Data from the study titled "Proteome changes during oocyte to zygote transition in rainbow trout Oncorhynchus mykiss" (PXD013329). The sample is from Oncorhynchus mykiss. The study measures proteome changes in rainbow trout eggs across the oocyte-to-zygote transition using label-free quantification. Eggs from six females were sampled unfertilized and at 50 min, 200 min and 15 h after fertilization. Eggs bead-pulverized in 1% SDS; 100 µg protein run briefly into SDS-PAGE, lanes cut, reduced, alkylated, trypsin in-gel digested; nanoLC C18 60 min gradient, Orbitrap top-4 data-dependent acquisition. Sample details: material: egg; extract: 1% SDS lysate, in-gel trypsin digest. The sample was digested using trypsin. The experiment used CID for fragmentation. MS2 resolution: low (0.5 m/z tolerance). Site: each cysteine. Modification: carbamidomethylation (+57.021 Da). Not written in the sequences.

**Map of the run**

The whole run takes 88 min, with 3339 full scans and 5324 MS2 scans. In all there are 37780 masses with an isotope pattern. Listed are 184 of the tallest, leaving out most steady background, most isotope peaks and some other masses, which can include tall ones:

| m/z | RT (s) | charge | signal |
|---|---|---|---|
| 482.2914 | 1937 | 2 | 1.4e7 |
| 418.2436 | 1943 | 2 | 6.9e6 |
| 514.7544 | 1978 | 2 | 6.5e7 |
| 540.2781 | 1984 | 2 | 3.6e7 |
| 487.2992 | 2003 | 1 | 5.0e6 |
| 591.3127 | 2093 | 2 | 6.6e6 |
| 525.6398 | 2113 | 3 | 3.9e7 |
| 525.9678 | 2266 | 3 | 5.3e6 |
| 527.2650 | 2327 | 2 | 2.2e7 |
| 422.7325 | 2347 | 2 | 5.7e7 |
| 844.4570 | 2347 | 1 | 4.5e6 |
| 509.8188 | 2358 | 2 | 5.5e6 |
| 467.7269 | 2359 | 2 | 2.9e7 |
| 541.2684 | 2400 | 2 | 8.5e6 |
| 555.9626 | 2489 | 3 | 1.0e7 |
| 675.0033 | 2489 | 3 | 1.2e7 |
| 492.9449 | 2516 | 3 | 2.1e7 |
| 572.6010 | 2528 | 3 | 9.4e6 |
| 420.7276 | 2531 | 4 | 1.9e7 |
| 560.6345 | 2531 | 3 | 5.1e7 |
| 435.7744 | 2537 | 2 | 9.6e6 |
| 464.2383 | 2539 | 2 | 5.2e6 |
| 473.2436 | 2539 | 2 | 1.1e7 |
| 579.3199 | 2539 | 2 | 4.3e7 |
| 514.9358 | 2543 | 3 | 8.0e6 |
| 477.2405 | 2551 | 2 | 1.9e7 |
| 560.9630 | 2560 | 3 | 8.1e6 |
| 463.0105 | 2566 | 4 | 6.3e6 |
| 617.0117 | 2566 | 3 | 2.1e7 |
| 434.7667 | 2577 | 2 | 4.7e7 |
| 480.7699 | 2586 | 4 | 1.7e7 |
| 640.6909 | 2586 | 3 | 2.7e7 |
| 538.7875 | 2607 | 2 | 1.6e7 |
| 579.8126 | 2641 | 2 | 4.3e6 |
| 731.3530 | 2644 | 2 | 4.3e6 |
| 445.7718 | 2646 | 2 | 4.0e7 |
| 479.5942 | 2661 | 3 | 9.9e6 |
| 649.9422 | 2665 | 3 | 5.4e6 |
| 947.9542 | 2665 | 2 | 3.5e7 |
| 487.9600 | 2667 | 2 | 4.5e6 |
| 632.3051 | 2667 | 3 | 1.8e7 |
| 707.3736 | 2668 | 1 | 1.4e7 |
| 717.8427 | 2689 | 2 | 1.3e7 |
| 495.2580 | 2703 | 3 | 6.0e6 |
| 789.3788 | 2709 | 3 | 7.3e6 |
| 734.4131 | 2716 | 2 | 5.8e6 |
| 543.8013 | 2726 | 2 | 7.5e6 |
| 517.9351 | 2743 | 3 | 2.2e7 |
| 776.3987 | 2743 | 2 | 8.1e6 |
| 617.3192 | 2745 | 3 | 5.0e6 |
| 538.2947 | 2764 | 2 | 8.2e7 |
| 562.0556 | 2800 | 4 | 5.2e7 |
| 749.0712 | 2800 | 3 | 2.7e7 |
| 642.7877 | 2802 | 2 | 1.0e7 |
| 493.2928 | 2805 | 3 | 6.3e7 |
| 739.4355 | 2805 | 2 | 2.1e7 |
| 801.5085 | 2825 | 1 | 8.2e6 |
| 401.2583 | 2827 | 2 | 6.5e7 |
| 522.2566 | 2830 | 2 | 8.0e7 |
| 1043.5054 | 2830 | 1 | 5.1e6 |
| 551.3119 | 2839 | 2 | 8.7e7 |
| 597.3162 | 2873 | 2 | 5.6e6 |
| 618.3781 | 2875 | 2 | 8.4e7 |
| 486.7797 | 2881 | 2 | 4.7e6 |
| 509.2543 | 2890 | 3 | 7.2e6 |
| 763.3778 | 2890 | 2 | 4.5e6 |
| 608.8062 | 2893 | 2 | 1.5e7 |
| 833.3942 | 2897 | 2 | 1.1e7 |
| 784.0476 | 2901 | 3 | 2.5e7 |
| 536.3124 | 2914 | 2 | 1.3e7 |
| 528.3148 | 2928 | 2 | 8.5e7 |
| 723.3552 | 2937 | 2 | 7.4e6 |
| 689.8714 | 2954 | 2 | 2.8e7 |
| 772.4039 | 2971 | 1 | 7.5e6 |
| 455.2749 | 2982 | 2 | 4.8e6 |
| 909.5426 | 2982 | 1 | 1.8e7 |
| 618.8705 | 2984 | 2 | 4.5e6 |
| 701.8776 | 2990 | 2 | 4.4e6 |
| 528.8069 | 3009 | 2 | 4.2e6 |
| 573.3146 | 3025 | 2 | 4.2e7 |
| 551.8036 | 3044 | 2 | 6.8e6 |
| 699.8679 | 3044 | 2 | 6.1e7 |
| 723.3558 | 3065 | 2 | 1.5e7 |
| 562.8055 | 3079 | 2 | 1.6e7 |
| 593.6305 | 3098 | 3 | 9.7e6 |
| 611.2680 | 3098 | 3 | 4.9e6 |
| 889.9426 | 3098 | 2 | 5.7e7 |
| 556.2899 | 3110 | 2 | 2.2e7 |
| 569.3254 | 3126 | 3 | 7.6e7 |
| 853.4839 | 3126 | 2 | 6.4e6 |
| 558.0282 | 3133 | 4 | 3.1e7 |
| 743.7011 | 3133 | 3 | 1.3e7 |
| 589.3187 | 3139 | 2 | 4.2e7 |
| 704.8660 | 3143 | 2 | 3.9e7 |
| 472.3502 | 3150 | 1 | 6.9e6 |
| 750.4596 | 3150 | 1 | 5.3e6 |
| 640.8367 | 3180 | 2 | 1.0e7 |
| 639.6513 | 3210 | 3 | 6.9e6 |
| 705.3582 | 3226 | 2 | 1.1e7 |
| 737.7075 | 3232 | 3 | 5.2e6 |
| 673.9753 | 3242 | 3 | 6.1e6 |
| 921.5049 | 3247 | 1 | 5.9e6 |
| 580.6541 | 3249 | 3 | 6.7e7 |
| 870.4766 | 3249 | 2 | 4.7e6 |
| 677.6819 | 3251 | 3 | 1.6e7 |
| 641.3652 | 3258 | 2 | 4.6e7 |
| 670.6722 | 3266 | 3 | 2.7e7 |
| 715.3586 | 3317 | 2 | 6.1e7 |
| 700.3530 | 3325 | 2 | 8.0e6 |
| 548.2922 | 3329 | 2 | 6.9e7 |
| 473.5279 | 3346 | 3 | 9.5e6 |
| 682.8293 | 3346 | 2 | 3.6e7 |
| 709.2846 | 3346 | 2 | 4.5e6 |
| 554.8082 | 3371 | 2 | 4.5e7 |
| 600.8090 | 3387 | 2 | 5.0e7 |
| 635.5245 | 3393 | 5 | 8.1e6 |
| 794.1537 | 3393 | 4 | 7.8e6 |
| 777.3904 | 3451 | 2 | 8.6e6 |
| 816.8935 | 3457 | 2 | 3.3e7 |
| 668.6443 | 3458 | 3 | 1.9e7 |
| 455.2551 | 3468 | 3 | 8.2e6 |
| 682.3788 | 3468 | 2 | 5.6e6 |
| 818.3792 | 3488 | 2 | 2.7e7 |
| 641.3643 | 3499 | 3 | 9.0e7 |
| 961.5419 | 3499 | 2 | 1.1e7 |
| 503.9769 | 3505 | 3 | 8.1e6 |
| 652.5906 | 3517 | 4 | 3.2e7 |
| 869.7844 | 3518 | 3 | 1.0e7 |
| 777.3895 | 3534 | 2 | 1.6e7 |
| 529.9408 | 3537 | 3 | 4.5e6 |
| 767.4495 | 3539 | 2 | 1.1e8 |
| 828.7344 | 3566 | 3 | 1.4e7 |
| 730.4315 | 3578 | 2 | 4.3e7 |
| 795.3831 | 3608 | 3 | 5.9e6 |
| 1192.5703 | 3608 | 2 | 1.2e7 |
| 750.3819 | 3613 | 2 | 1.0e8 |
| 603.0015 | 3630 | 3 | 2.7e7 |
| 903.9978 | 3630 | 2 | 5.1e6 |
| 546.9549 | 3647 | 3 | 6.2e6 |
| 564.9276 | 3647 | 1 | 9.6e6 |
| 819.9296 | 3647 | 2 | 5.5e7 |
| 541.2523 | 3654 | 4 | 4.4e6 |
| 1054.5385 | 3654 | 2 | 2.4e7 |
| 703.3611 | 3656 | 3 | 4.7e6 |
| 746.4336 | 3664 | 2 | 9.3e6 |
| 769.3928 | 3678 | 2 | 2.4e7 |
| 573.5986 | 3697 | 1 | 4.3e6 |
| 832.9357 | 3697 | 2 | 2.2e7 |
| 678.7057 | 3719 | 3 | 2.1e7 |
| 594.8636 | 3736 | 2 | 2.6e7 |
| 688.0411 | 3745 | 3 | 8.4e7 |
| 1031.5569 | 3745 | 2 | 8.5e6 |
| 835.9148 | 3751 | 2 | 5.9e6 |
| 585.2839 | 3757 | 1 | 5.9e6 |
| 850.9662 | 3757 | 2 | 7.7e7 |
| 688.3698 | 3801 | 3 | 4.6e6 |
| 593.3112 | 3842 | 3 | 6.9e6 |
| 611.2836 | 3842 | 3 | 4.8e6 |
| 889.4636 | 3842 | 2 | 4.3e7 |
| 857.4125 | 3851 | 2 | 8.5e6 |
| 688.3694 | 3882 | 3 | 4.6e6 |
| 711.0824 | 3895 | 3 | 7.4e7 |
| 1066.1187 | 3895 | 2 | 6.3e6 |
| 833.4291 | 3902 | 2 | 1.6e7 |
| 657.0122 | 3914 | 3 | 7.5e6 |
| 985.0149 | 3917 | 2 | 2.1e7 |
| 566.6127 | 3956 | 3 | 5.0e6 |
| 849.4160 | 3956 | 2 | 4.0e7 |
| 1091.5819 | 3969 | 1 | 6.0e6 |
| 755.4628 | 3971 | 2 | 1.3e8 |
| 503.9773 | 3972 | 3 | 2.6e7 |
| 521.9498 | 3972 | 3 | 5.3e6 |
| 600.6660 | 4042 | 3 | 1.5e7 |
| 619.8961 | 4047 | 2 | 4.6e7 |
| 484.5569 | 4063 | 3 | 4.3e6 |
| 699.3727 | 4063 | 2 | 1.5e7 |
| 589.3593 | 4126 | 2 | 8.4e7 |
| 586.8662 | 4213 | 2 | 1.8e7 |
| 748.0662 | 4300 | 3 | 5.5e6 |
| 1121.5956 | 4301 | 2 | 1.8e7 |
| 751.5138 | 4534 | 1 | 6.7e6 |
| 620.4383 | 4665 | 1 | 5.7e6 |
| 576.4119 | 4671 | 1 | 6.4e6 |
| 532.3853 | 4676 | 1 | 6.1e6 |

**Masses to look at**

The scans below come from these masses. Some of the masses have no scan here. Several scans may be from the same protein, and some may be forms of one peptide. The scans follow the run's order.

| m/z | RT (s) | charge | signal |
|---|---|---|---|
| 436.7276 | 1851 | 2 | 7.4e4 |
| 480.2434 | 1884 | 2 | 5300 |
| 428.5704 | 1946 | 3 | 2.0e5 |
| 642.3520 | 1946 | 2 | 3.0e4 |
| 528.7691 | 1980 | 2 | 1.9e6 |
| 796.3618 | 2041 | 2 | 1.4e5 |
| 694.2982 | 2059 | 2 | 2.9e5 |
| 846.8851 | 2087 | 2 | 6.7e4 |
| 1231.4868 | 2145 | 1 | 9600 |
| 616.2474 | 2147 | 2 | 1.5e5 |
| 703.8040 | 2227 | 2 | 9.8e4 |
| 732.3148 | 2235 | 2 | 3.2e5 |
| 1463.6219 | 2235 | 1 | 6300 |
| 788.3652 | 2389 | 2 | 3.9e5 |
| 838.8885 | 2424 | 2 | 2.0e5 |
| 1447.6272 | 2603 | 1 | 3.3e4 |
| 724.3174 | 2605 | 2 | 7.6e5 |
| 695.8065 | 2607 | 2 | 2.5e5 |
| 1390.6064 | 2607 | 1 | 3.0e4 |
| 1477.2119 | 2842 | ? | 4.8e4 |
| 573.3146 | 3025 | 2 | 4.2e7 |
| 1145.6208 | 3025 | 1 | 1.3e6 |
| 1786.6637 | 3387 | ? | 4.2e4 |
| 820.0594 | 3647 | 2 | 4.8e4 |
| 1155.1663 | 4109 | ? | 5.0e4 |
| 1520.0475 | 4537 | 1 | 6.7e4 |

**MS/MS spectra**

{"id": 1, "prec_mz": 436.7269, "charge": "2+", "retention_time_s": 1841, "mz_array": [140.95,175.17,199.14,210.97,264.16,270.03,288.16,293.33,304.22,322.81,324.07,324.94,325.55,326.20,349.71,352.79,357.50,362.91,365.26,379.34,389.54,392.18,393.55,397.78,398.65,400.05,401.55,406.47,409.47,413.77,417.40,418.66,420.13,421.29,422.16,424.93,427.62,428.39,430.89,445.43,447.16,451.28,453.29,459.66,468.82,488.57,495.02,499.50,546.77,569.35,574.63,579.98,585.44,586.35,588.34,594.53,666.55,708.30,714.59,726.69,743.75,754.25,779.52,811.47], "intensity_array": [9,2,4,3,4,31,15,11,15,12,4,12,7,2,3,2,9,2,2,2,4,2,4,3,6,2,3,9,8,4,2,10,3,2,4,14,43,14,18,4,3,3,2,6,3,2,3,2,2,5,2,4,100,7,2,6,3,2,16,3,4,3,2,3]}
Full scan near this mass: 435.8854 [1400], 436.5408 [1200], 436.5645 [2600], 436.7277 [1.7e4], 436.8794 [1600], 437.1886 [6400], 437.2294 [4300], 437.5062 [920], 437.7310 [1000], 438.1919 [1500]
Interpreted peaks:
y1: 175.17
b3-H2O: 270.03
b3: 288.16
y5^2: 293.33
y2: 304.22
y3: 417.40
prec-H2O^2: 427.62
b6: 569.35
y5: 585.44
y5 13C: 586.35
y6: 714.59
Peptide candidates: {"ASEPAIER": "99%"}
From: Vitellogenin (vtg1, Q92093)

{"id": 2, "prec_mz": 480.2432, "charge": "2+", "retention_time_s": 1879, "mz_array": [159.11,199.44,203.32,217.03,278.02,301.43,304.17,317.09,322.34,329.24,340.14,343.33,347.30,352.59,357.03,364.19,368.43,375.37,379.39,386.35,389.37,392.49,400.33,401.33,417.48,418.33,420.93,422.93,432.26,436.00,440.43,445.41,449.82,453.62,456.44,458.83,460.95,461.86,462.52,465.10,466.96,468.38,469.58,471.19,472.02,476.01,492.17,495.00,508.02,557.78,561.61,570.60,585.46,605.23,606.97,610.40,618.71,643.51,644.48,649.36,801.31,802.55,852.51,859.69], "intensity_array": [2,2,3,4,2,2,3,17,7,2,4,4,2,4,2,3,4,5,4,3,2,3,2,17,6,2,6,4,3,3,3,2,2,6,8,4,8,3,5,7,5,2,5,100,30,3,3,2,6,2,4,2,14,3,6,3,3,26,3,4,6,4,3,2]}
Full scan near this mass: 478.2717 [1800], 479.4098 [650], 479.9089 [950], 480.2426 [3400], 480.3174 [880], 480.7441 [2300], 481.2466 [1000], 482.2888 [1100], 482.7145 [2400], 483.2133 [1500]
Relative to scan 1, the neutral mass is about 87.03 Da heavier. Shared peaks include scan 1's y2, y3 and y5. Shifted by that mass: that scan's b3 to 375.37 (b4 here).
Interpreted peaks:
y2: 304.17
b4: 375.37
y7^2: 401.33
y3: 417.48
y3 13C: 418.33
prec-H2O^2: 471.19
y5: 585.46
Peptide candidates: {"SASEPAIER": "90%"}
From: Vitellogenin (vtg1, Q92093)

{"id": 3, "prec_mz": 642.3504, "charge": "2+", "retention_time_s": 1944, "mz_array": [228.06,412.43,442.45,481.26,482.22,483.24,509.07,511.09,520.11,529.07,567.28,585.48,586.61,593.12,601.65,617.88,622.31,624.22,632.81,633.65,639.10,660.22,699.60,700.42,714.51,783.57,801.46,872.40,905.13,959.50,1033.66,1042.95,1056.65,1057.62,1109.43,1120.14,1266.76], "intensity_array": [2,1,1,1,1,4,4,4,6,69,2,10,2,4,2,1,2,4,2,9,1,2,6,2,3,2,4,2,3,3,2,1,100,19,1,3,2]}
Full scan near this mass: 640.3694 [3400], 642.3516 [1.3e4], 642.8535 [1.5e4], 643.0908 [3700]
Compared with scan 1, this peptide measures about 411.25 Da heavier. Shared peaks include scan 1's y5 and y6. Moved by the same mass: that scan's b3 to 699.60 (b7 here).
Interpreted peaks:
b2: 228.06
b5: 483.24
y10^2: 529.07
y5-H2O: 567.28
y5: 585.48
y5 13C: 586.61
y11^2: 593.12
prec-H2O^2: 633.65
b7: 699.60
b7 13C: 700.42
y6: 714.51
y7: 801.46
y8: 872.40
y9: 959.50
y10: 1056.65
y10 13C: 1057.62
Peptide candidates: {"VKPSASEPAIER": "99%"}
From: Vitellogenin (vtg1, Q92093)

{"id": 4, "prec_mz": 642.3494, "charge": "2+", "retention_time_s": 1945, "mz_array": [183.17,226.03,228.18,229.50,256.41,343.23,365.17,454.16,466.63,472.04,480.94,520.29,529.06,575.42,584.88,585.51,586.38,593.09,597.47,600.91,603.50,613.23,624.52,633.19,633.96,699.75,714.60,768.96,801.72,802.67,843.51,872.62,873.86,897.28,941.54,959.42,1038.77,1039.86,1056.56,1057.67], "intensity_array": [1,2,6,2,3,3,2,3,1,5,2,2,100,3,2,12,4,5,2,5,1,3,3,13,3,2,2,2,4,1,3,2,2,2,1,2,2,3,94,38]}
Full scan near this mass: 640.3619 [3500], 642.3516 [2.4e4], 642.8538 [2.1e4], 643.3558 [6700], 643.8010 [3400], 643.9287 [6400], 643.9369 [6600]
Same precursor as scan 3 and at about the same time. Recurring here: scan 3's b2, y5, y6, y7, y10, y10^2 and y11^2.
Interpreted peaks:
b2: 228.18
y10^2: 529.06
y5: 585.51
y5 13C: 586.38
y11^2: 593.09
prec-H2O^2: 633.19
y6: 714.60
y7: 801.72
y7 13C: 802.67
y10-NH3: 1039.86
y10: 1056.56
y10 13C: 1057.67
Peptide candidates: {"VKPSASEPAIER": "99%"}
From: Vitellogenin (vtg1, Q92093)

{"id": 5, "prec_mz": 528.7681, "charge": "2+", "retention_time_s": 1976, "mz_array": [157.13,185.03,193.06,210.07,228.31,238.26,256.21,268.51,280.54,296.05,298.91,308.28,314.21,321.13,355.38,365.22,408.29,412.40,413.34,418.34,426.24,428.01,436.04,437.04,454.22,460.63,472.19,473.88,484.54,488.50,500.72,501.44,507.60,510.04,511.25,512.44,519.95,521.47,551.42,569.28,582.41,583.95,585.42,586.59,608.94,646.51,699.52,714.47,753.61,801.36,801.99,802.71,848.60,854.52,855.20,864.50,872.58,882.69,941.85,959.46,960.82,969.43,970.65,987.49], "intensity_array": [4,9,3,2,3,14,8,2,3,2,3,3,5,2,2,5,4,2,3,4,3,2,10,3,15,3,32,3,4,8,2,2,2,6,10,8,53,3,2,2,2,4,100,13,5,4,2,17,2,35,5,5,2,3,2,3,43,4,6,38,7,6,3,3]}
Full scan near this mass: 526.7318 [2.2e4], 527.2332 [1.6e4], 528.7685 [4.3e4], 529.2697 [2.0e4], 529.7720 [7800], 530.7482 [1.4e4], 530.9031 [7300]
Compared with scan 1, this peptide measures about 184.08 Da heavier. The peaks in common include scan 1's y5 and y6. Moved by the same mass: scan 1's b3 to 472.19 (b5 here), b6 to 753.61 (b8 here), y2 to 488.50 (y4 here).
Interpreted peaks:
b2: 185.03
a3: 228.31
b3-H2O: 238.26
b3: 256.21
b5-H2O: 454.22
b5: 472.19
y4: 488.50
prec-H2O^2: 519.95
b6: 569.28
y5: 585.42
y5 13C: 586.59
y6: 714.47
b8: 753.61
y7: 801.36
b9-H2O: 864.50
y8: 872.58
b9: 882.69
y9: 959.46
Peptide candidates: {"PSASEPAIER": "99%"}
From: Vitellogenin (vtg1, Q92093)

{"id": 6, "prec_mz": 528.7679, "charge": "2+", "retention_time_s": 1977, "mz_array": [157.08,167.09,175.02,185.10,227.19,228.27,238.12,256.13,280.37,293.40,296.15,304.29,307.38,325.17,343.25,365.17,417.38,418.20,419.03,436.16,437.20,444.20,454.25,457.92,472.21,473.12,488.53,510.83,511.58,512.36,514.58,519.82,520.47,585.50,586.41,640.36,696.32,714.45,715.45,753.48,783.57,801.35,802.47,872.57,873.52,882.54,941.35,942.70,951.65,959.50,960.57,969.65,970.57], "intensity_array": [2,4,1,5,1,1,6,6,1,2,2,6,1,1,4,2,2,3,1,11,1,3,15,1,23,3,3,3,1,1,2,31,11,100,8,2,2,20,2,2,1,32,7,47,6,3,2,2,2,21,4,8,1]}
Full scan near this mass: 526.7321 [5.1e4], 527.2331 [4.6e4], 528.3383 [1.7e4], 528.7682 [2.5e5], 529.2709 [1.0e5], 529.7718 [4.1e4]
Same precursor as scan 5 and at about the same time. Shared peaks include that scan's b5, b9, y4, y5, y6, y7, y8 and y9.
Interpreted peaks:
b2-H2O: 167.09
b2: 185.10
b3-H2O: 238.12
b3: 256.13
y2: 304.29
b4: 343.25
a5: 444.20
b5-H2O: 454.25
b5: 472.21
b5 13C: 473.12
y4: 488.53
prec-H2O^2: 519.82
y5: 585.50
y5 13C: 586.41
y6: 714.45
y6 13C: 715.45
y7: 801.35
y7 13C: 802.47
y8: 872.57
y8 13C: 873.52
b9: 882.54
y9: 959.50
y9 13C: 960.57
Peptide candidates: {"PSASEPAIER": "90%"}
From: Vitellogenin (vtg1, Q92093)

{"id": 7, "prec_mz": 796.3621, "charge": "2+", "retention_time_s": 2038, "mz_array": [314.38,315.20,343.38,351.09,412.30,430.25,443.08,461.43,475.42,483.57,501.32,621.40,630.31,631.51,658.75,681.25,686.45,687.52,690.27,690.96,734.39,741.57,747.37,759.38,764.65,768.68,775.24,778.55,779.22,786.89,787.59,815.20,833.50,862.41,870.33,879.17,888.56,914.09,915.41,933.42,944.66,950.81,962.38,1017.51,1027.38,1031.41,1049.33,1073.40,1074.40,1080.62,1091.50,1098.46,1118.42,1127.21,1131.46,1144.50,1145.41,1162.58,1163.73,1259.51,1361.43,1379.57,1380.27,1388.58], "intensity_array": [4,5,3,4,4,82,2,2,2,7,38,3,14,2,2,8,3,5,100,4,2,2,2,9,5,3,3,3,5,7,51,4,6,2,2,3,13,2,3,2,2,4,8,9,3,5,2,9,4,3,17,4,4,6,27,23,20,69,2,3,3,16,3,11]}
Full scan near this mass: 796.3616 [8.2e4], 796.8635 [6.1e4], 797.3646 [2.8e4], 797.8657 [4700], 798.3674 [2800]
Interpreted peaks:
b3: 314.38
y3-H2O: 315.20
y4-H2O: 412.30
y4: 430.25
y5: 501.32
y6: 630.31
y6 13C: 631.51
b6-H2O: 686.45
y12^2: 690.27
y7: 759.38
prec-H2O^2: 787.59
b7: 833.50
y8-H2O: 870.33
y8: 888.56
b8: 962.38
y9: 1017.51
b9-H2O: 1073.40
b9: 1091.50
y10: 1131.46
b10-H2O: 1144.50
b10-H2O 13C: 1145.41
b10: 1162.58
b10 13C: 1163.73
b11: 1259.51
y12: 1379.57
b12: 1388.58
Peptide candidates: {"VITM[+15.9949]NEEEEAPEGK": "99%"}
From: Vitellogenin (vtg1, Q92093)

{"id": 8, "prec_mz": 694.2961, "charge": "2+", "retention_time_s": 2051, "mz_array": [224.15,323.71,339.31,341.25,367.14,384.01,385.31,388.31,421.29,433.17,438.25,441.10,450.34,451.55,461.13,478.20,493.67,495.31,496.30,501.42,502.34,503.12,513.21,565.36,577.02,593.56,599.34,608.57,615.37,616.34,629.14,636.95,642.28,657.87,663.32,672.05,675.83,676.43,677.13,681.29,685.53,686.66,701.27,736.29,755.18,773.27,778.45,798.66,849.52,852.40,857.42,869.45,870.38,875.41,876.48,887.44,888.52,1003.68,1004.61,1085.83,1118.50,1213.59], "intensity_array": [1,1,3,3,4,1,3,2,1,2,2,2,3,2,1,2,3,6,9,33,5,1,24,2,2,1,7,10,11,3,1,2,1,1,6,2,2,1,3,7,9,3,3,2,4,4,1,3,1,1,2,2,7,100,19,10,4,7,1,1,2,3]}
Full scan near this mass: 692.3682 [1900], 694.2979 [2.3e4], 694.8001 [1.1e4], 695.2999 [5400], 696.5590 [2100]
Interpreted peaks:
b4-H2O: 367.14
b4: 385.31
b5-H2O: 495.31
b5-NH3: 496.30
y4: 501.42
b5: 513.21
y10^2: 608.57
y5: 615.37
y5 13C: 616.34
y11^2: 636.95
prec-H2O^2: 685.53
b7: 773.27
b8-NH3: 870.38
y7: 875.41
y7 13C: 876.48
b8: 887.44
b8 13C: 888.52
y8: 1003.68
y8 13C: 1004.61
y9: 1118.50
b11: 1213.59
Peptide candidates: {"DGPDQPYNPNDR": "99%"}
From: Vitellogenin (vtg1, Q92093)

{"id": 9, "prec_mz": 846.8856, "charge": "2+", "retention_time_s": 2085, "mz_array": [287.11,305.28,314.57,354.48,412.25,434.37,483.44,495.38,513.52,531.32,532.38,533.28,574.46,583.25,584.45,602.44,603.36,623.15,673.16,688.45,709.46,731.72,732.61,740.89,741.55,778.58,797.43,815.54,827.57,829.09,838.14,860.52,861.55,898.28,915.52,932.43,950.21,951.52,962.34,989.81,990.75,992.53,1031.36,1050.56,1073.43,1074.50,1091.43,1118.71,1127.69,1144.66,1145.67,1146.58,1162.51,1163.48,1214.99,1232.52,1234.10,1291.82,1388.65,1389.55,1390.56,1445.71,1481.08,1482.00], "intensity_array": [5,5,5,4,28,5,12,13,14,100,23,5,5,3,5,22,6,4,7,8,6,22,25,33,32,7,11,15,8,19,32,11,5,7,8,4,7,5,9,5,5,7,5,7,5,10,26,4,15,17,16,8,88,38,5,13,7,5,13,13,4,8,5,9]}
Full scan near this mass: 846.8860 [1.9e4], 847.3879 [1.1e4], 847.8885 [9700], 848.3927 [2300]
Against scan 7, this peptide measures about 101.05 Da heavier. Recurring here: that scan's b8, b9, b10 and b12. Moved by the same mass: scan 7's y4 to 531.32 (y5 here), y5 to 602.44 (y6 here), y7 to 860.52 (y8 here), y9 to 1118.71 (y10 here), y10 to 1232.52 (y11 here).
Interpreted peaks:
y3-H2O: 287.11
y3: 305.28
y4: 434.37
y9^2: 495.38
y5: 531.32
y5 13C: 532.38
y6-H2O: 584.45
y6: 602.44
y6 13C: 603.36
y13^2: 740.89
y14^2: 797.43
b7-H2O: 815.54
prec-H2O^2: 838.14
y8: 860.52
y8 13C: 861.55
b8: 962.34
b9-H2O: 1073.43
b9-NH3: 1074.50
b9: 1091.43
y10: 1118.71
b10-H2O: 1144.66
b10: 1162.51
b10 13C: 1163.48
y11: 1232.52
b12: 1388.65
b12 13C: 1389.55
b13: 1445.71
Peptide candidates: {"VITM[+15.9949]NEEEEAPEGKT": "99%"}
From: Vitellogenin (vtg1, Q92093)

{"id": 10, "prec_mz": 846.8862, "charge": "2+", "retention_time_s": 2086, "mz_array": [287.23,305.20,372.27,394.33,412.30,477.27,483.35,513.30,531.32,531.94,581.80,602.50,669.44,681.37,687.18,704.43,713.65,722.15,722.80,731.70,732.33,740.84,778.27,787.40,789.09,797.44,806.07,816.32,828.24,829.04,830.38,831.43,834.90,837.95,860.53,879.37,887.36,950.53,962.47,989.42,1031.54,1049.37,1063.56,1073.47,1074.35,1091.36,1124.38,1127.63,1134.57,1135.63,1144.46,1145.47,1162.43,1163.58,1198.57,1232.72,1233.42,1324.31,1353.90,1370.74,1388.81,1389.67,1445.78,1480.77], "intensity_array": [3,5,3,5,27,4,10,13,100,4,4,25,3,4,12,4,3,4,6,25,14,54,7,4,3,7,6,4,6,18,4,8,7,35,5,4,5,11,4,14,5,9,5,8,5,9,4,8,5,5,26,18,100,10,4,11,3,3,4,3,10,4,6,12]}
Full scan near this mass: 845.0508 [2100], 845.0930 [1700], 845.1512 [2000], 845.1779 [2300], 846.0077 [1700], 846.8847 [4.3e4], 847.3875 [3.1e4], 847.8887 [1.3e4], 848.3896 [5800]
The same precursor as scan 9 and at about the same time. Recurring here: that scan's b12, b13, y3, y5, y6, y8, y11 and y13^2.
Interpreted peaks:
y3-H2O: 287.23
y3: 305.20
y5-H2O: 513.30
y5: 531.32
y6: 602.50
b6: 704.43
y7: 731.70
y13^2: 740.84
prec-H2O^2: 837.95
y8: 860.53
b8: 962.47
y9: 989.42
a9: 1063.56
b9-H2O: 1073.47
b9-H2O 13C: 1074.35
b9: 1091.36
a10: 1134.57
b10-H2O: 1144.46
b10-H2O 13C: 1145.47
b10: 1162.43
b10 13C: 1163.58
y11: 1232.72
b12-H2O: 1370.74
b12: 1388.81
b12 13C: 1389.67
b13: 1445.78
y13: 1480.77
Peptide candidates: {"VITM[+15.9949]NEEEEAPEGKT": "99%"}
From: Vitellogenin (vtg1, Q92093)

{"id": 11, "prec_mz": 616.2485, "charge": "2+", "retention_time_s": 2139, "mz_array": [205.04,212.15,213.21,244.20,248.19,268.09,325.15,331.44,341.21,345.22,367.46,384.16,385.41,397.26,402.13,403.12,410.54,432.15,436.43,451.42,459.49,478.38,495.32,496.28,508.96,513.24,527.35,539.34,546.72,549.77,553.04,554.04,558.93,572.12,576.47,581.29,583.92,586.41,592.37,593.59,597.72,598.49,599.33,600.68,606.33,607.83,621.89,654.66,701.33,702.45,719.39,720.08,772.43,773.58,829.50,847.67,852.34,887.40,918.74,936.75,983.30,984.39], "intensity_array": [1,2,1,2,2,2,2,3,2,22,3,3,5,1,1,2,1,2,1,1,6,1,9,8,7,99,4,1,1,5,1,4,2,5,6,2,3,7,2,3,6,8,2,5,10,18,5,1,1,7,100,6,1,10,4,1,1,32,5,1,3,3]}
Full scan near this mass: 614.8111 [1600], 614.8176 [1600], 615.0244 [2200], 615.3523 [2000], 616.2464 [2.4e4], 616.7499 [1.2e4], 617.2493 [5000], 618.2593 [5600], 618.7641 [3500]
Relative to scan 8, this peptide measures about 156.10 Da lighter. The peaks in common include that scan's b4, b5, b7 and b8. Moved by the same mass: that scan's y4 to 345.22 (y3 here), y7 to 719.39 (y6 here).
Interpreted peaks:
y3: 345.22
b4: 385.41
b5-H2O: 495.32
b5: 513.24
y6-NH3: 702.45
y6: 719.39
b7: 773.58
y7-H2O: 829.50
b8: 887.40
Peptide candidates: {"DGPDQPYNPND": "99%"}
From: Vitellogenin (vtg1, Q92093)

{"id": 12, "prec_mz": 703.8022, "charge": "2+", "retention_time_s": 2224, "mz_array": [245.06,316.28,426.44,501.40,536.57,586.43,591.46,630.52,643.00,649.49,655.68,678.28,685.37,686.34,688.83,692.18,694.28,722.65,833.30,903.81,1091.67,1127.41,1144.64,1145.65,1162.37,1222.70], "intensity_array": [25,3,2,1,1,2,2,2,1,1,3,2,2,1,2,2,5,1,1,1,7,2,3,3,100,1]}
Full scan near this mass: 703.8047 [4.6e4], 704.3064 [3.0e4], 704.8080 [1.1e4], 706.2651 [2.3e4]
Against scan 7, this peptide measures about 185.12 Da lighter. Recurring here: scan 7's b7 and b10. Shifted by that mass: scan 7's y4 to 245.06 (y2 here), y5 to 316.28 (y3 here).
Interpreted peaks:
y2: 245.06
y3: 316.28
b7: 833.30
b10-H2O: 1144.64
b10-NH3: 1145.65
b10: 1162.37
Peptide candidates: {"VITM[+15.9949]NEEEEAPE": "80%"}
From: Vitellogenin (vtg1, Q92093), if the peptide is right

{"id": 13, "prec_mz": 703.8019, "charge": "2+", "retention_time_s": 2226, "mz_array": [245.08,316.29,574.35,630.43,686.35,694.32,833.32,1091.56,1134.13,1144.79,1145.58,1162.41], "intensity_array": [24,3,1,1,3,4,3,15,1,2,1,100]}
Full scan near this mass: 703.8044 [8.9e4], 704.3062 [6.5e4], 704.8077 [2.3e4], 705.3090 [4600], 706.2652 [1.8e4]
Compared with scan 7, this peptide measures about 185.12 Da lighter. Shared peaks include that scan's b7, b9 and b10. Shifted by that mass: that scan's y4 to 245.08 (y2 here), y5 to 316.29 (y3 here), y7 to 574.35 (y5 here).
Interpreted peaks:
y2: 245.08
y3: 316.29
y5: 574.35
b6-H2O: 686.35
b7: 833.32
b9: 1091.56
b10: 1162.41
Peptide candidates: {"VITM[+15.9949]NEEEEAPE": "90%"}
From: Vitellogenin (vtg1, Q92093)

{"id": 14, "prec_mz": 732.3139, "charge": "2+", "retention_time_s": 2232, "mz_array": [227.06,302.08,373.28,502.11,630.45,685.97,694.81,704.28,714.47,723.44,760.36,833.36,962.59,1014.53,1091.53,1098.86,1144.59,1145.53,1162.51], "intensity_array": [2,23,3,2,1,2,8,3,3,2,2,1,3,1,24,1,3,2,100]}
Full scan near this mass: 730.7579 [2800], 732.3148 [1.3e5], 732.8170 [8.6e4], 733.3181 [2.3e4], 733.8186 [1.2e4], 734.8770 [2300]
Against scan 13, the neutral mass is about 57.02 Da heavier. Recurring here: that scan's b7, b9 and b10. Shifted by that mass: scan 13's y2 to 302.08 (y3 here), y3 to 373.28 (y4 here).
Interpreted peaks:
y3: 302.08
y4: 373.28
y5: 502.11
b6: 704.28
prec-H2O^2: 723.44
y7: 760.36
b7: 833.36
b8: 962.59
b9: 1091.53
b10-H2O: 1144.59
b10: 1162.51
Peptide candidates: {"VITM[+15.9949]NEEEEAPEG": "90%"}
From: Vitellogenin (vtg1, Q92093)

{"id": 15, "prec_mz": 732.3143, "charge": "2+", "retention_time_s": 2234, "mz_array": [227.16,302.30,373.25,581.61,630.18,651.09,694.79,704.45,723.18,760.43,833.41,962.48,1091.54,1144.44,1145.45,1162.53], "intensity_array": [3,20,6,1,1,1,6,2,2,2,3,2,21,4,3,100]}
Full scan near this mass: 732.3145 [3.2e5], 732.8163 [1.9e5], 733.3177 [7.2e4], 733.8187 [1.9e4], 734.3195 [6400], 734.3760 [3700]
The same precursor as scan 14 and at about the same time. Recurring here: that scan's b6, b7, b8, b9, b10, y3, y4 and y7.
Interpreted peaks:
y3: 302.30
y4: 373.25
b6: 704.45
y7: 760.43
b7: 833.41
b8: 962.48
b9: 1091.54
b10-H2O: 1144.44
b10: 1162.53
Peptide candidates: {"VITM[+15.9949]NEEEEAPEG": "90%"}
From: Vitellogenin (vtg1, Q92093)

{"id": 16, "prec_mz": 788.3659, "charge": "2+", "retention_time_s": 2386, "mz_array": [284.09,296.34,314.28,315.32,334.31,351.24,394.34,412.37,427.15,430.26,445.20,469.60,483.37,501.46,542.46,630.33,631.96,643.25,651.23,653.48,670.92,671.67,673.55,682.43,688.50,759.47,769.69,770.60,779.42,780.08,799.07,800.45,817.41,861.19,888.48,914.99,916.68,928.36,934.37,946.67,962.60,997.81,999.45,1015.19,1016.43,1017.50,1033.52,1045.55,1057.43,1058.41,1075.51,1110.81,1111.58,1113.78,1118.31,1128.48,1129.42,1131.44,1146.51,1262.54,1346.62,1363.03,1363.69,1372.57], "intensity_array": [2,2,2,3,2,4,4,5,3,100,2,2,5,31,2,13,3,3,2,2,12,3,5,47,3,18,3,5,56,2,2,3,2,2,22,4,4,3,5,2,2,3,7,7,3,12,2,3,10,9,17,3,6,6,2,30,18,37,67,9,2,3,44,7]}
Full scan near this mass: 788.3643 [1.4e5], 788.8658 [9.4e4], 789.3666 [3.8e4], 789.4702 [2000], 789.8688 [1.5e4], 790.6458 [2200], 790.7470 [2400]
Relative to scan 7, the neutral mass is about 15.99 Da lighter. Recurring here: scan 7's b3, y4, y5, y6, y7, y8, y9 and y10. Moved by the same mass: scan 7's b7 to 817.41, b9 to 1075.51, b10 to 1146.51, b12 to 1372.57, y12 to 1363.69.
Interpreted peaks:
b3-H2O: 296.34
b3: 314.28
y4: 430.26
b4: 445.20
y5-H2O: 483.37
y5: 501.46
y6: 630.33
y11^2: 631.96
y12^2: 682.43
b6: 688.50
y7: 759.47
prec-H2O^2: 779.42
b7-NH3: 800.45
b7: 817.41
y8: 888.48
b8-H2O: 928.36
y9-H2O: 999.45
y9: 1017.50
b9-H2O: 1057.43
b9: 1075.51
b10-H2O: 1128.48
b10-H2O 13C: 1129.42
y10: 1131.44
b10: 1146.51
y11: 1262.54
y12-NH3: 1346.62
y12: 1363.69
b12: 1372.57
Peptide candidates: {"VITMNEEEEAPEGK": "99%"}
From: Vitellogenin (vtg1, Q92093)

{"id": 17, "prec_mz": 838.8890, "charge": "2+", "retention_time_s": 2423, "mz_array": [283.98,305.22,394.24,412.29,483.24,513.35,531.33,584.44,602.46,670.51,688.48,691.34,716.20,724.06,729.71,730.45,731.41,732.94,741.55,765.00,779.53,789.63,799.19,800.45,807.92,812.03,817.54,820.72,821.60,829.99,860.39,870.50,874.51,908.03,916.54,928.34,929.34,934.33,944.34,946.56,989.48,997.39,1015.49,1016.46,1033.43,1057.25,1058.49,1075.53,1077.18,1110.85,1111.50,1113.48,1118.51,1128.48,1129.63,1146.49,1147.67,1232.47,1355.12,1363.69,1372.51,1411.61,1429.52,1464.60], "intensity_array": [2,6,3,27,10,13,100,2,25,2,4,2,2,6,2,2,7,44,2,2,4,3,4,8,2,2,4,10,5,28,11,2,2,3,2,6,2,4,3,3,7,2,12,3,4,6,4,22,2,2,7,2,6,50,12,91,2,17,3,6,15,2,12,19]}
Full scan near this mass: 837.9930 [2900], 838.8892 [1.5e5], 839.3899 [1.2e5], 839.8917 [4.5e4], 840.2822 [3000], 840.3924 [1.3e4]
Relative to scan 9, the neutral mass is about 15.99 Da lighter. The peaks in common include that scan's y3, y5, y6, y8 and y11. Shifted by that mass: that scan's b8 to 946.56, b9 to 1075.53, b10 to 1146.49, b12 to 1372.51, b13 to 1429.52.
Interpreted peaks:
y3: 305.22
y5-H2O: 513.35
y5: 531.33
y6-H2O: 584.44
y6: 602.46
b6: 688.48
y7: 731.41
y13^2: 732.94
y14^2: 789.63
b7-NH3: 800.45
b7: 817.54
prec-H2O^2: 829.99
y8: 860.39
b8: 946.56
y9: 989.48
b9: 1075.53
b10-H2O: 1128.48
b10-H2O 13C: 1129.63
b10: 1146.49
b10 13C: 1147.67
y11: 1232.47
y12: 1363.69
b12: 1372.51
b13-H2O: 1411.61
b13: 1429.52
y13: 1464.60
Peptide candidates: {"VITMNEEEEAPEGKT": "99%"}
From: Vitellogenin (vtg1, Q92093)

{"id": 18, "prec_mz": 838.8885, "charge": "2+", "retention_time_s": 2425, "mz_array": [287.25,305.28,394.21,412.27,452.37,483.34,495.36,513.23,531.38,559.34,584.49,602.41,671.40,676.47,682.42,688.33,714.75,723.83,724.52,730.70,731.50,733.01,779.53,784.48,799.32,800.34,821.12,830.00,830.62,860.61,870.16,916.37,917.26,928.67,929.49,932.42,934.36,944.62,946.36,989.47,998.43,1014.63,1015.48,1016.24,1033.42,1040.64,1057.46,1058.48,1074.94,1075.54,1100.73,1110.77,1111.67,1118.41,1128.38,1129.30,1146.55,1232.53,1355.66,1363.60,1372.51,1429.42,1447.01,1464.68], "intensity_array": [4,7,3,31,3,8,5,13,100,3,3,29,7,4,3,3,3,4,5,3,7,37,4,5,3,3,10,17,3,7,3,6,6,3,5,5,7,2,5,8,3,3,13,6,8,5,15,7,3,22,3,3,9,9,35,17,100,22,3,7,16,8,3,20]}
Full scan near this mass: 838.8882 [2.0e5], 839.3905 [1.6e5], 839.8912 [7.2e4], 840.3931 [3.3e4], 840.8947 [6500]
The same precursor as scan 17 and at about the same time. Shared peaks include that scan's y6, y7, y8, y9, y11, y12, y13 and y13^2.
Interpreted peaks:
y3-H2O: 287.25
y3: 305.28
y9^2: 495.36
y5-H2O: 513.23
y5: 531.38
b5: 559.34
y6-H2O: 584.49
y6: 602.41
b6-NH3: 671.40
y12^2: 682.42
b6: 688.33
y7: 731.50
y13^2: 733.01
b7-H2O: 799.32
prec-H2O^2: 830.00
y8: 860.61
b8-NH3: 929.49
b8: 946.36
y9: 989.47
b9-H2O: 1057.46
b9: 1075.54
y10: 1118.41
b10-H2O: 1128.38
b10-H2O 13C: 1129.30
b10: 1146.55
y11: 1232.53
b12-NH3: 1355.66
y12: 1363.60
b12: 1372.51
b13: 1429.42
y13: 1464.68
Peptide candidates: {"VITMNEEEEAPEGKT": "99%"}
From: Vitellogenin (vtg1, Q92093)

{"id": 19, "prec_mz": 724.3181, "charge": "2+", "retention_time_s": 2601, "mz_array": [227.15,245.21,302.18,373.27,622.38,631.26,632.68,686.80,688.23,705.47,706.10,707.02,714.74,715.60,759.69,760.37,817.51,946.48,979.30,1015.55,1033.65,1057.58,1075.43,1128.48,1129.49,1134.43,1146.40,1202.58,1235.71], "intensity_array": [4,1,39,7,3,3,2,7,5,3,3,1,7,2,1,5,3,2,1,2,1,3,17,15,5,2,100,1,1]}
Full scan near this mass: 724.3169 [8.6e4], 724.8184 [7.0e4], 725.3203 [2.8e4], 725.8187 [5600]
Against scan 14, the neutral mass is about 15.99 Da lighter. The peaks in common include that scan's y3, y4 and y7. Shifted by that mass: scan 14's b6 to 688.23, b7 to 817.51, b8 to 946.48, b9 to 1075.43, b10 to 1146.40.
Interpreted peaks:
y3: 302.18
y4: 373.27
y6: 631.26
b6: 688.23
y7: 760.37
b7: 817.51
b8: 946.48
b9-H2O: 1057.58
b9: 1075.43
b10-H2O: 1128.48
b10: 1146.40
Peptide candidates: {"VITMNEEEEAPEG": "99%"}
From: Vitellogenin (vtg1, Q92093)

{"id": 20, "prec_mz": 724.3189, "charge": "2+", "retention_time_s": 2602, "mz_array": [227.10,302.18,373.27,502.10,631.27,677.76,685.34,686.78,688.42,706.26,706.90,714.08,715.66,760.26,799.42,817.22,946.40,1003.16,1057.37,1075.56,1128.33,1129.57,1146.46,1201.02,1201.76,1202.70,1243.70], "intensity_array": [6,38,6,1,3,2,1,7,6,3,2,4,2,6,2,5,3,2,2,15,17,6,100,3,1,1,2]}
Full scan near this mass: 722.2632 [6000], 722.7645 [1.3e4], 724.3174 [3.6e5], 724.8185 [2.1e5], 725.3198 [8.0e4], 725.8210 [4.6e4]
Same precursor as scan 19 and at about the same time. Recurring here: that scan's b7, b8, b9, b10, y3, y4, y6 and y7.
Interpreted peaks:
y3: 302.18
y4: 373.27
y6: 631.27
b6: 688.42
y7: 760.26
b7-H2O: 799.42
b7: 817.22
b8: 946.40
y9: 1003.16
b9-H2O: 1057.37
b9: 1075.56
b10-H2O: 1128.33
b10: 1146.46
b11: 1243.70
Peptide candidates: {"VITMNEEEEAPEG": "99%"}
From: Vitellogenin (vtg1, Q92093)

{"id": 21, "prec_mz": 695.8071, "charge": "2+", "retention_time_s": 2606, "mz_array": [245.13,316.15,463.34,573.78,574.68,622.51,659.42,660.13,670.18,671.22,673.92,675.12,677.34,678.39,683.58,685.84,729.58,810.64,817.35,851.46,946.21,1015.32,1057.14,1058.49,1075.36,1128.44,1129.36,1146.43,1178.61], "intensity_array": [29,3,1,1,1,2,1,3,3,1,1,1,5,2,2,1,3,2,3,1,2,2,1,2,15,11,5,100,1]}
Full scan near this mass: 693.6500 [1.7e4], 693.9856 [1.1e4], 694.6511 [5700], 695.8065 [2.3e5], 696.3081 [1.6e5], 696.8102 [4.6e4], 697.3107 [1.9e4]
Relative to scan 13, this peptide measures about 15.99 Da lighter. Recurring here: scan 13's y2 and y3. Shifted by that mass: scan 13's b7 to 817.35, b9 to 1075.36, b10 to 1146.43.
Interpreted peaks:
y2: 245.13
y3: 316.15
b6-H2O: 670.18
b7: 817.35
b9: 1075.36
b10-H2O: 1128.44
b10: 1146.43
Peptide candidates: {"VITMNEEEEAPE": "90%"}
From: Vitellogenin (vtg1, Q92093)

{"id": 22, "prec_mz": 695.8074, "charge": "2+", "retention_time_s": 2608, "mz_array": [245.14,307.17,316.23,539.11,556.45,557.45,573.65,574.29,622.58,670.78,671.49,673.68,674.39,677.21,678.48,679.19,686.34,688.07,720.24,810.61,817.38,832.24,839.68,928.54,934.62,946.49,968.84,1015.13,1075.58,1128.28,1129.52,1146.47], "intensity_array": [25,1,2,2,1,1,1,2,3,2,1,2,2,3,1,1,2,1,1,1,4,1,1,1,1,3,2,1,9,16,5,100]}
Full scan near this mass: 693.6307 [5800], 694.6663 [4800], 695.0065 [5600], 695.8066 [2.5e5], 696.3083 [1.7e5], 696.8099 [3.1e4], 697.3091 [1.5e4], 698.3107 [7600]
The same precursor as scan 21 and at about the same time. Recurring here: that scan's b7, b9, b10, y2 and y3.
Interpreted peaks:
y2: 245.14
y3: 316.23
y5: 574.29
b7: 817.38
b9: 1075.58
b10: 1146.47
Peptide candidates: {"VITMNEEEEAPE": "99%"}
From: Vitellogenin (vtg1, Q92093)

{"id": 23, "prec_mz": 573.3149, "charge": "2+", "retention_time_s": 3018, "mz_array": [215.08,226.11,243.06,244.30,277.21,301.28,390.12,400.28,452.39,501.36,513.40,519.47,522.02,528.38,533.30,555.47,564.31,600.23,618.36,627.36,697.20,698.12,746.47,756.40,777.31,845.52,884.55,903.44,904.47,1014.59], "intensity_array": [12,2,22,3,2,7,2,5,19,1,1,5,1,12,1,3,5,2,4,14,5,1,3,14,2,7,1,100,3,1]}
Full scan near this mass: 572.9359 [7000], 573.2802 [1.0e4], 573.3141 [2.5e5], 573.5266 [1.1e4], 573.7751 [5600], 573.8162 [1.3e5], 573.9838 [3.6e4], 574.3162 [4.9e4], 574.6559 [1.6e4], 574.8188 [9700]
Interpreted peaks:
a2: 215.08
b2: 243.06
y3: 301.28
y4: 400.28
y8^2: 452.39
b4: 519.47
y5: 528.38
prec-H2O^2: 564.31
b5-H2O: 600.23
b5: 618.36
y6: 627.36
b6: 746.47
y7: 756.40
b7: 845.52
b8-H2O: 884.55
y8: 903.44
y8 13C: 904.47
y9-H2O: 1014.59
Peptide candidates: {"LEFEVQVGPK": "99%"}
From: Vitellogenin (vtg1, Q92093)

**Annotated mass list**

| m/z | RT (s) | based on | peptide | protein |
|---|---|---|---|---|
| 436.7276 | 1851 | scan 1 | ASEPAIER | vtg1 |
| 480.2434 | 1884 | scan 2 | SASEPAIER | vtg1 |
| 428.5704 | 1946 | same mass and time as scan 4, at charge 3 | VKPSASEPAIER | vtg1 |
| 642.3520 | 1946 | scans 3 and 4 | VKPSASEPAIER | vtg1 |
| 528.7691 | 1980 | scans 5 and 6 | PSASEPAIER | vtg1 |
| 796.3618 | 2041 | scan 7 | VITM[+15.9949]NEEEEAPEGK | vtg1 |
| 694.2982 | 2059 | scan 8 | DGPDQPYNPNDR | vtg1 |
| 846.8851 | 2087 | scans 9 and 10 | VITM[+15.9949]NEEEEAPEGKT | vtg1 |
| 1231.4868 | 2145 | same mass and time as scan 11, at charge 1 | DGPDQPYNPND | vtg1 |
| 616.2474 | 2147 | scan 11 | DGPDQPYNPND | vtg1 |
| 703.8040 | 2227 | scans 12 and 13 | VITM[+15.9949]NEEEEAPE | vtg1 |
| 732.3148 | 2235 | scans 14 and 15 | VITM[+15.9949]NEEEEAPEG | vtg1 |
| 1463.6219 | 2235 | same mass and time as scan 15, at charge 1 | VITM[+15.9949]NEEEEAPEG | vtg1 |
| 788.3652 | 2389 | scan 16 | VITMNEEEEAPEGK | vtg1 |
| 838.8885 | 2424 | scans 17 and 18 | VITMNEEEEAPEGKT | vtg1 |
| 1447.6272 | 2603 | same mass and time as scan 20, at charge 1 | VITMNEEEEAPEG | vtg1 |
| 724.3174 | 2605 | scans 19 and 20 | VITMNEEEEAPEG | vtg1 |
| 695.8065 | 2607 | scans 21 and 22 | VITMNEEEEAPE | vtg1 |
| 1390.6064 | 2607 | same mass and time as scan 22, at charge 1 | VITMNEEEEAPE | vtg1 |
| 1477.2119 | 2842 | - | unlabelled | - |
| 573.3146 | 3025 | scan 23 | LEFEVQVGPK | vtg1 |
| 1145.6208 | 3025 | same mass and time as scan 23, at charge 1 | LEFEVQVGPK | vtg1 |
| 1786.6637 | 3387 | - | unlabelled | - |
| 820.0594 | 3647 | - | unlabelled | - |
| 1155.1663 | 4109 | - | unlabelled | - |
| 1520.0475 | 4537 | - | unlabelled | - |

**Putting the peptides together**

- Scans 1, 2, 3, 4, 5, 6, 7, 8, 9, 10, 11, 13, 14, 15, 16, 17, 18, 19, 20, 21, 22 and 23: 11 peptides of Vitellogenin (vtg1, Q92093). These scans cover residues 1031-1052, 1060-1074 and 1134-1145 of its 1659 residues. Scan 12 may belong here too.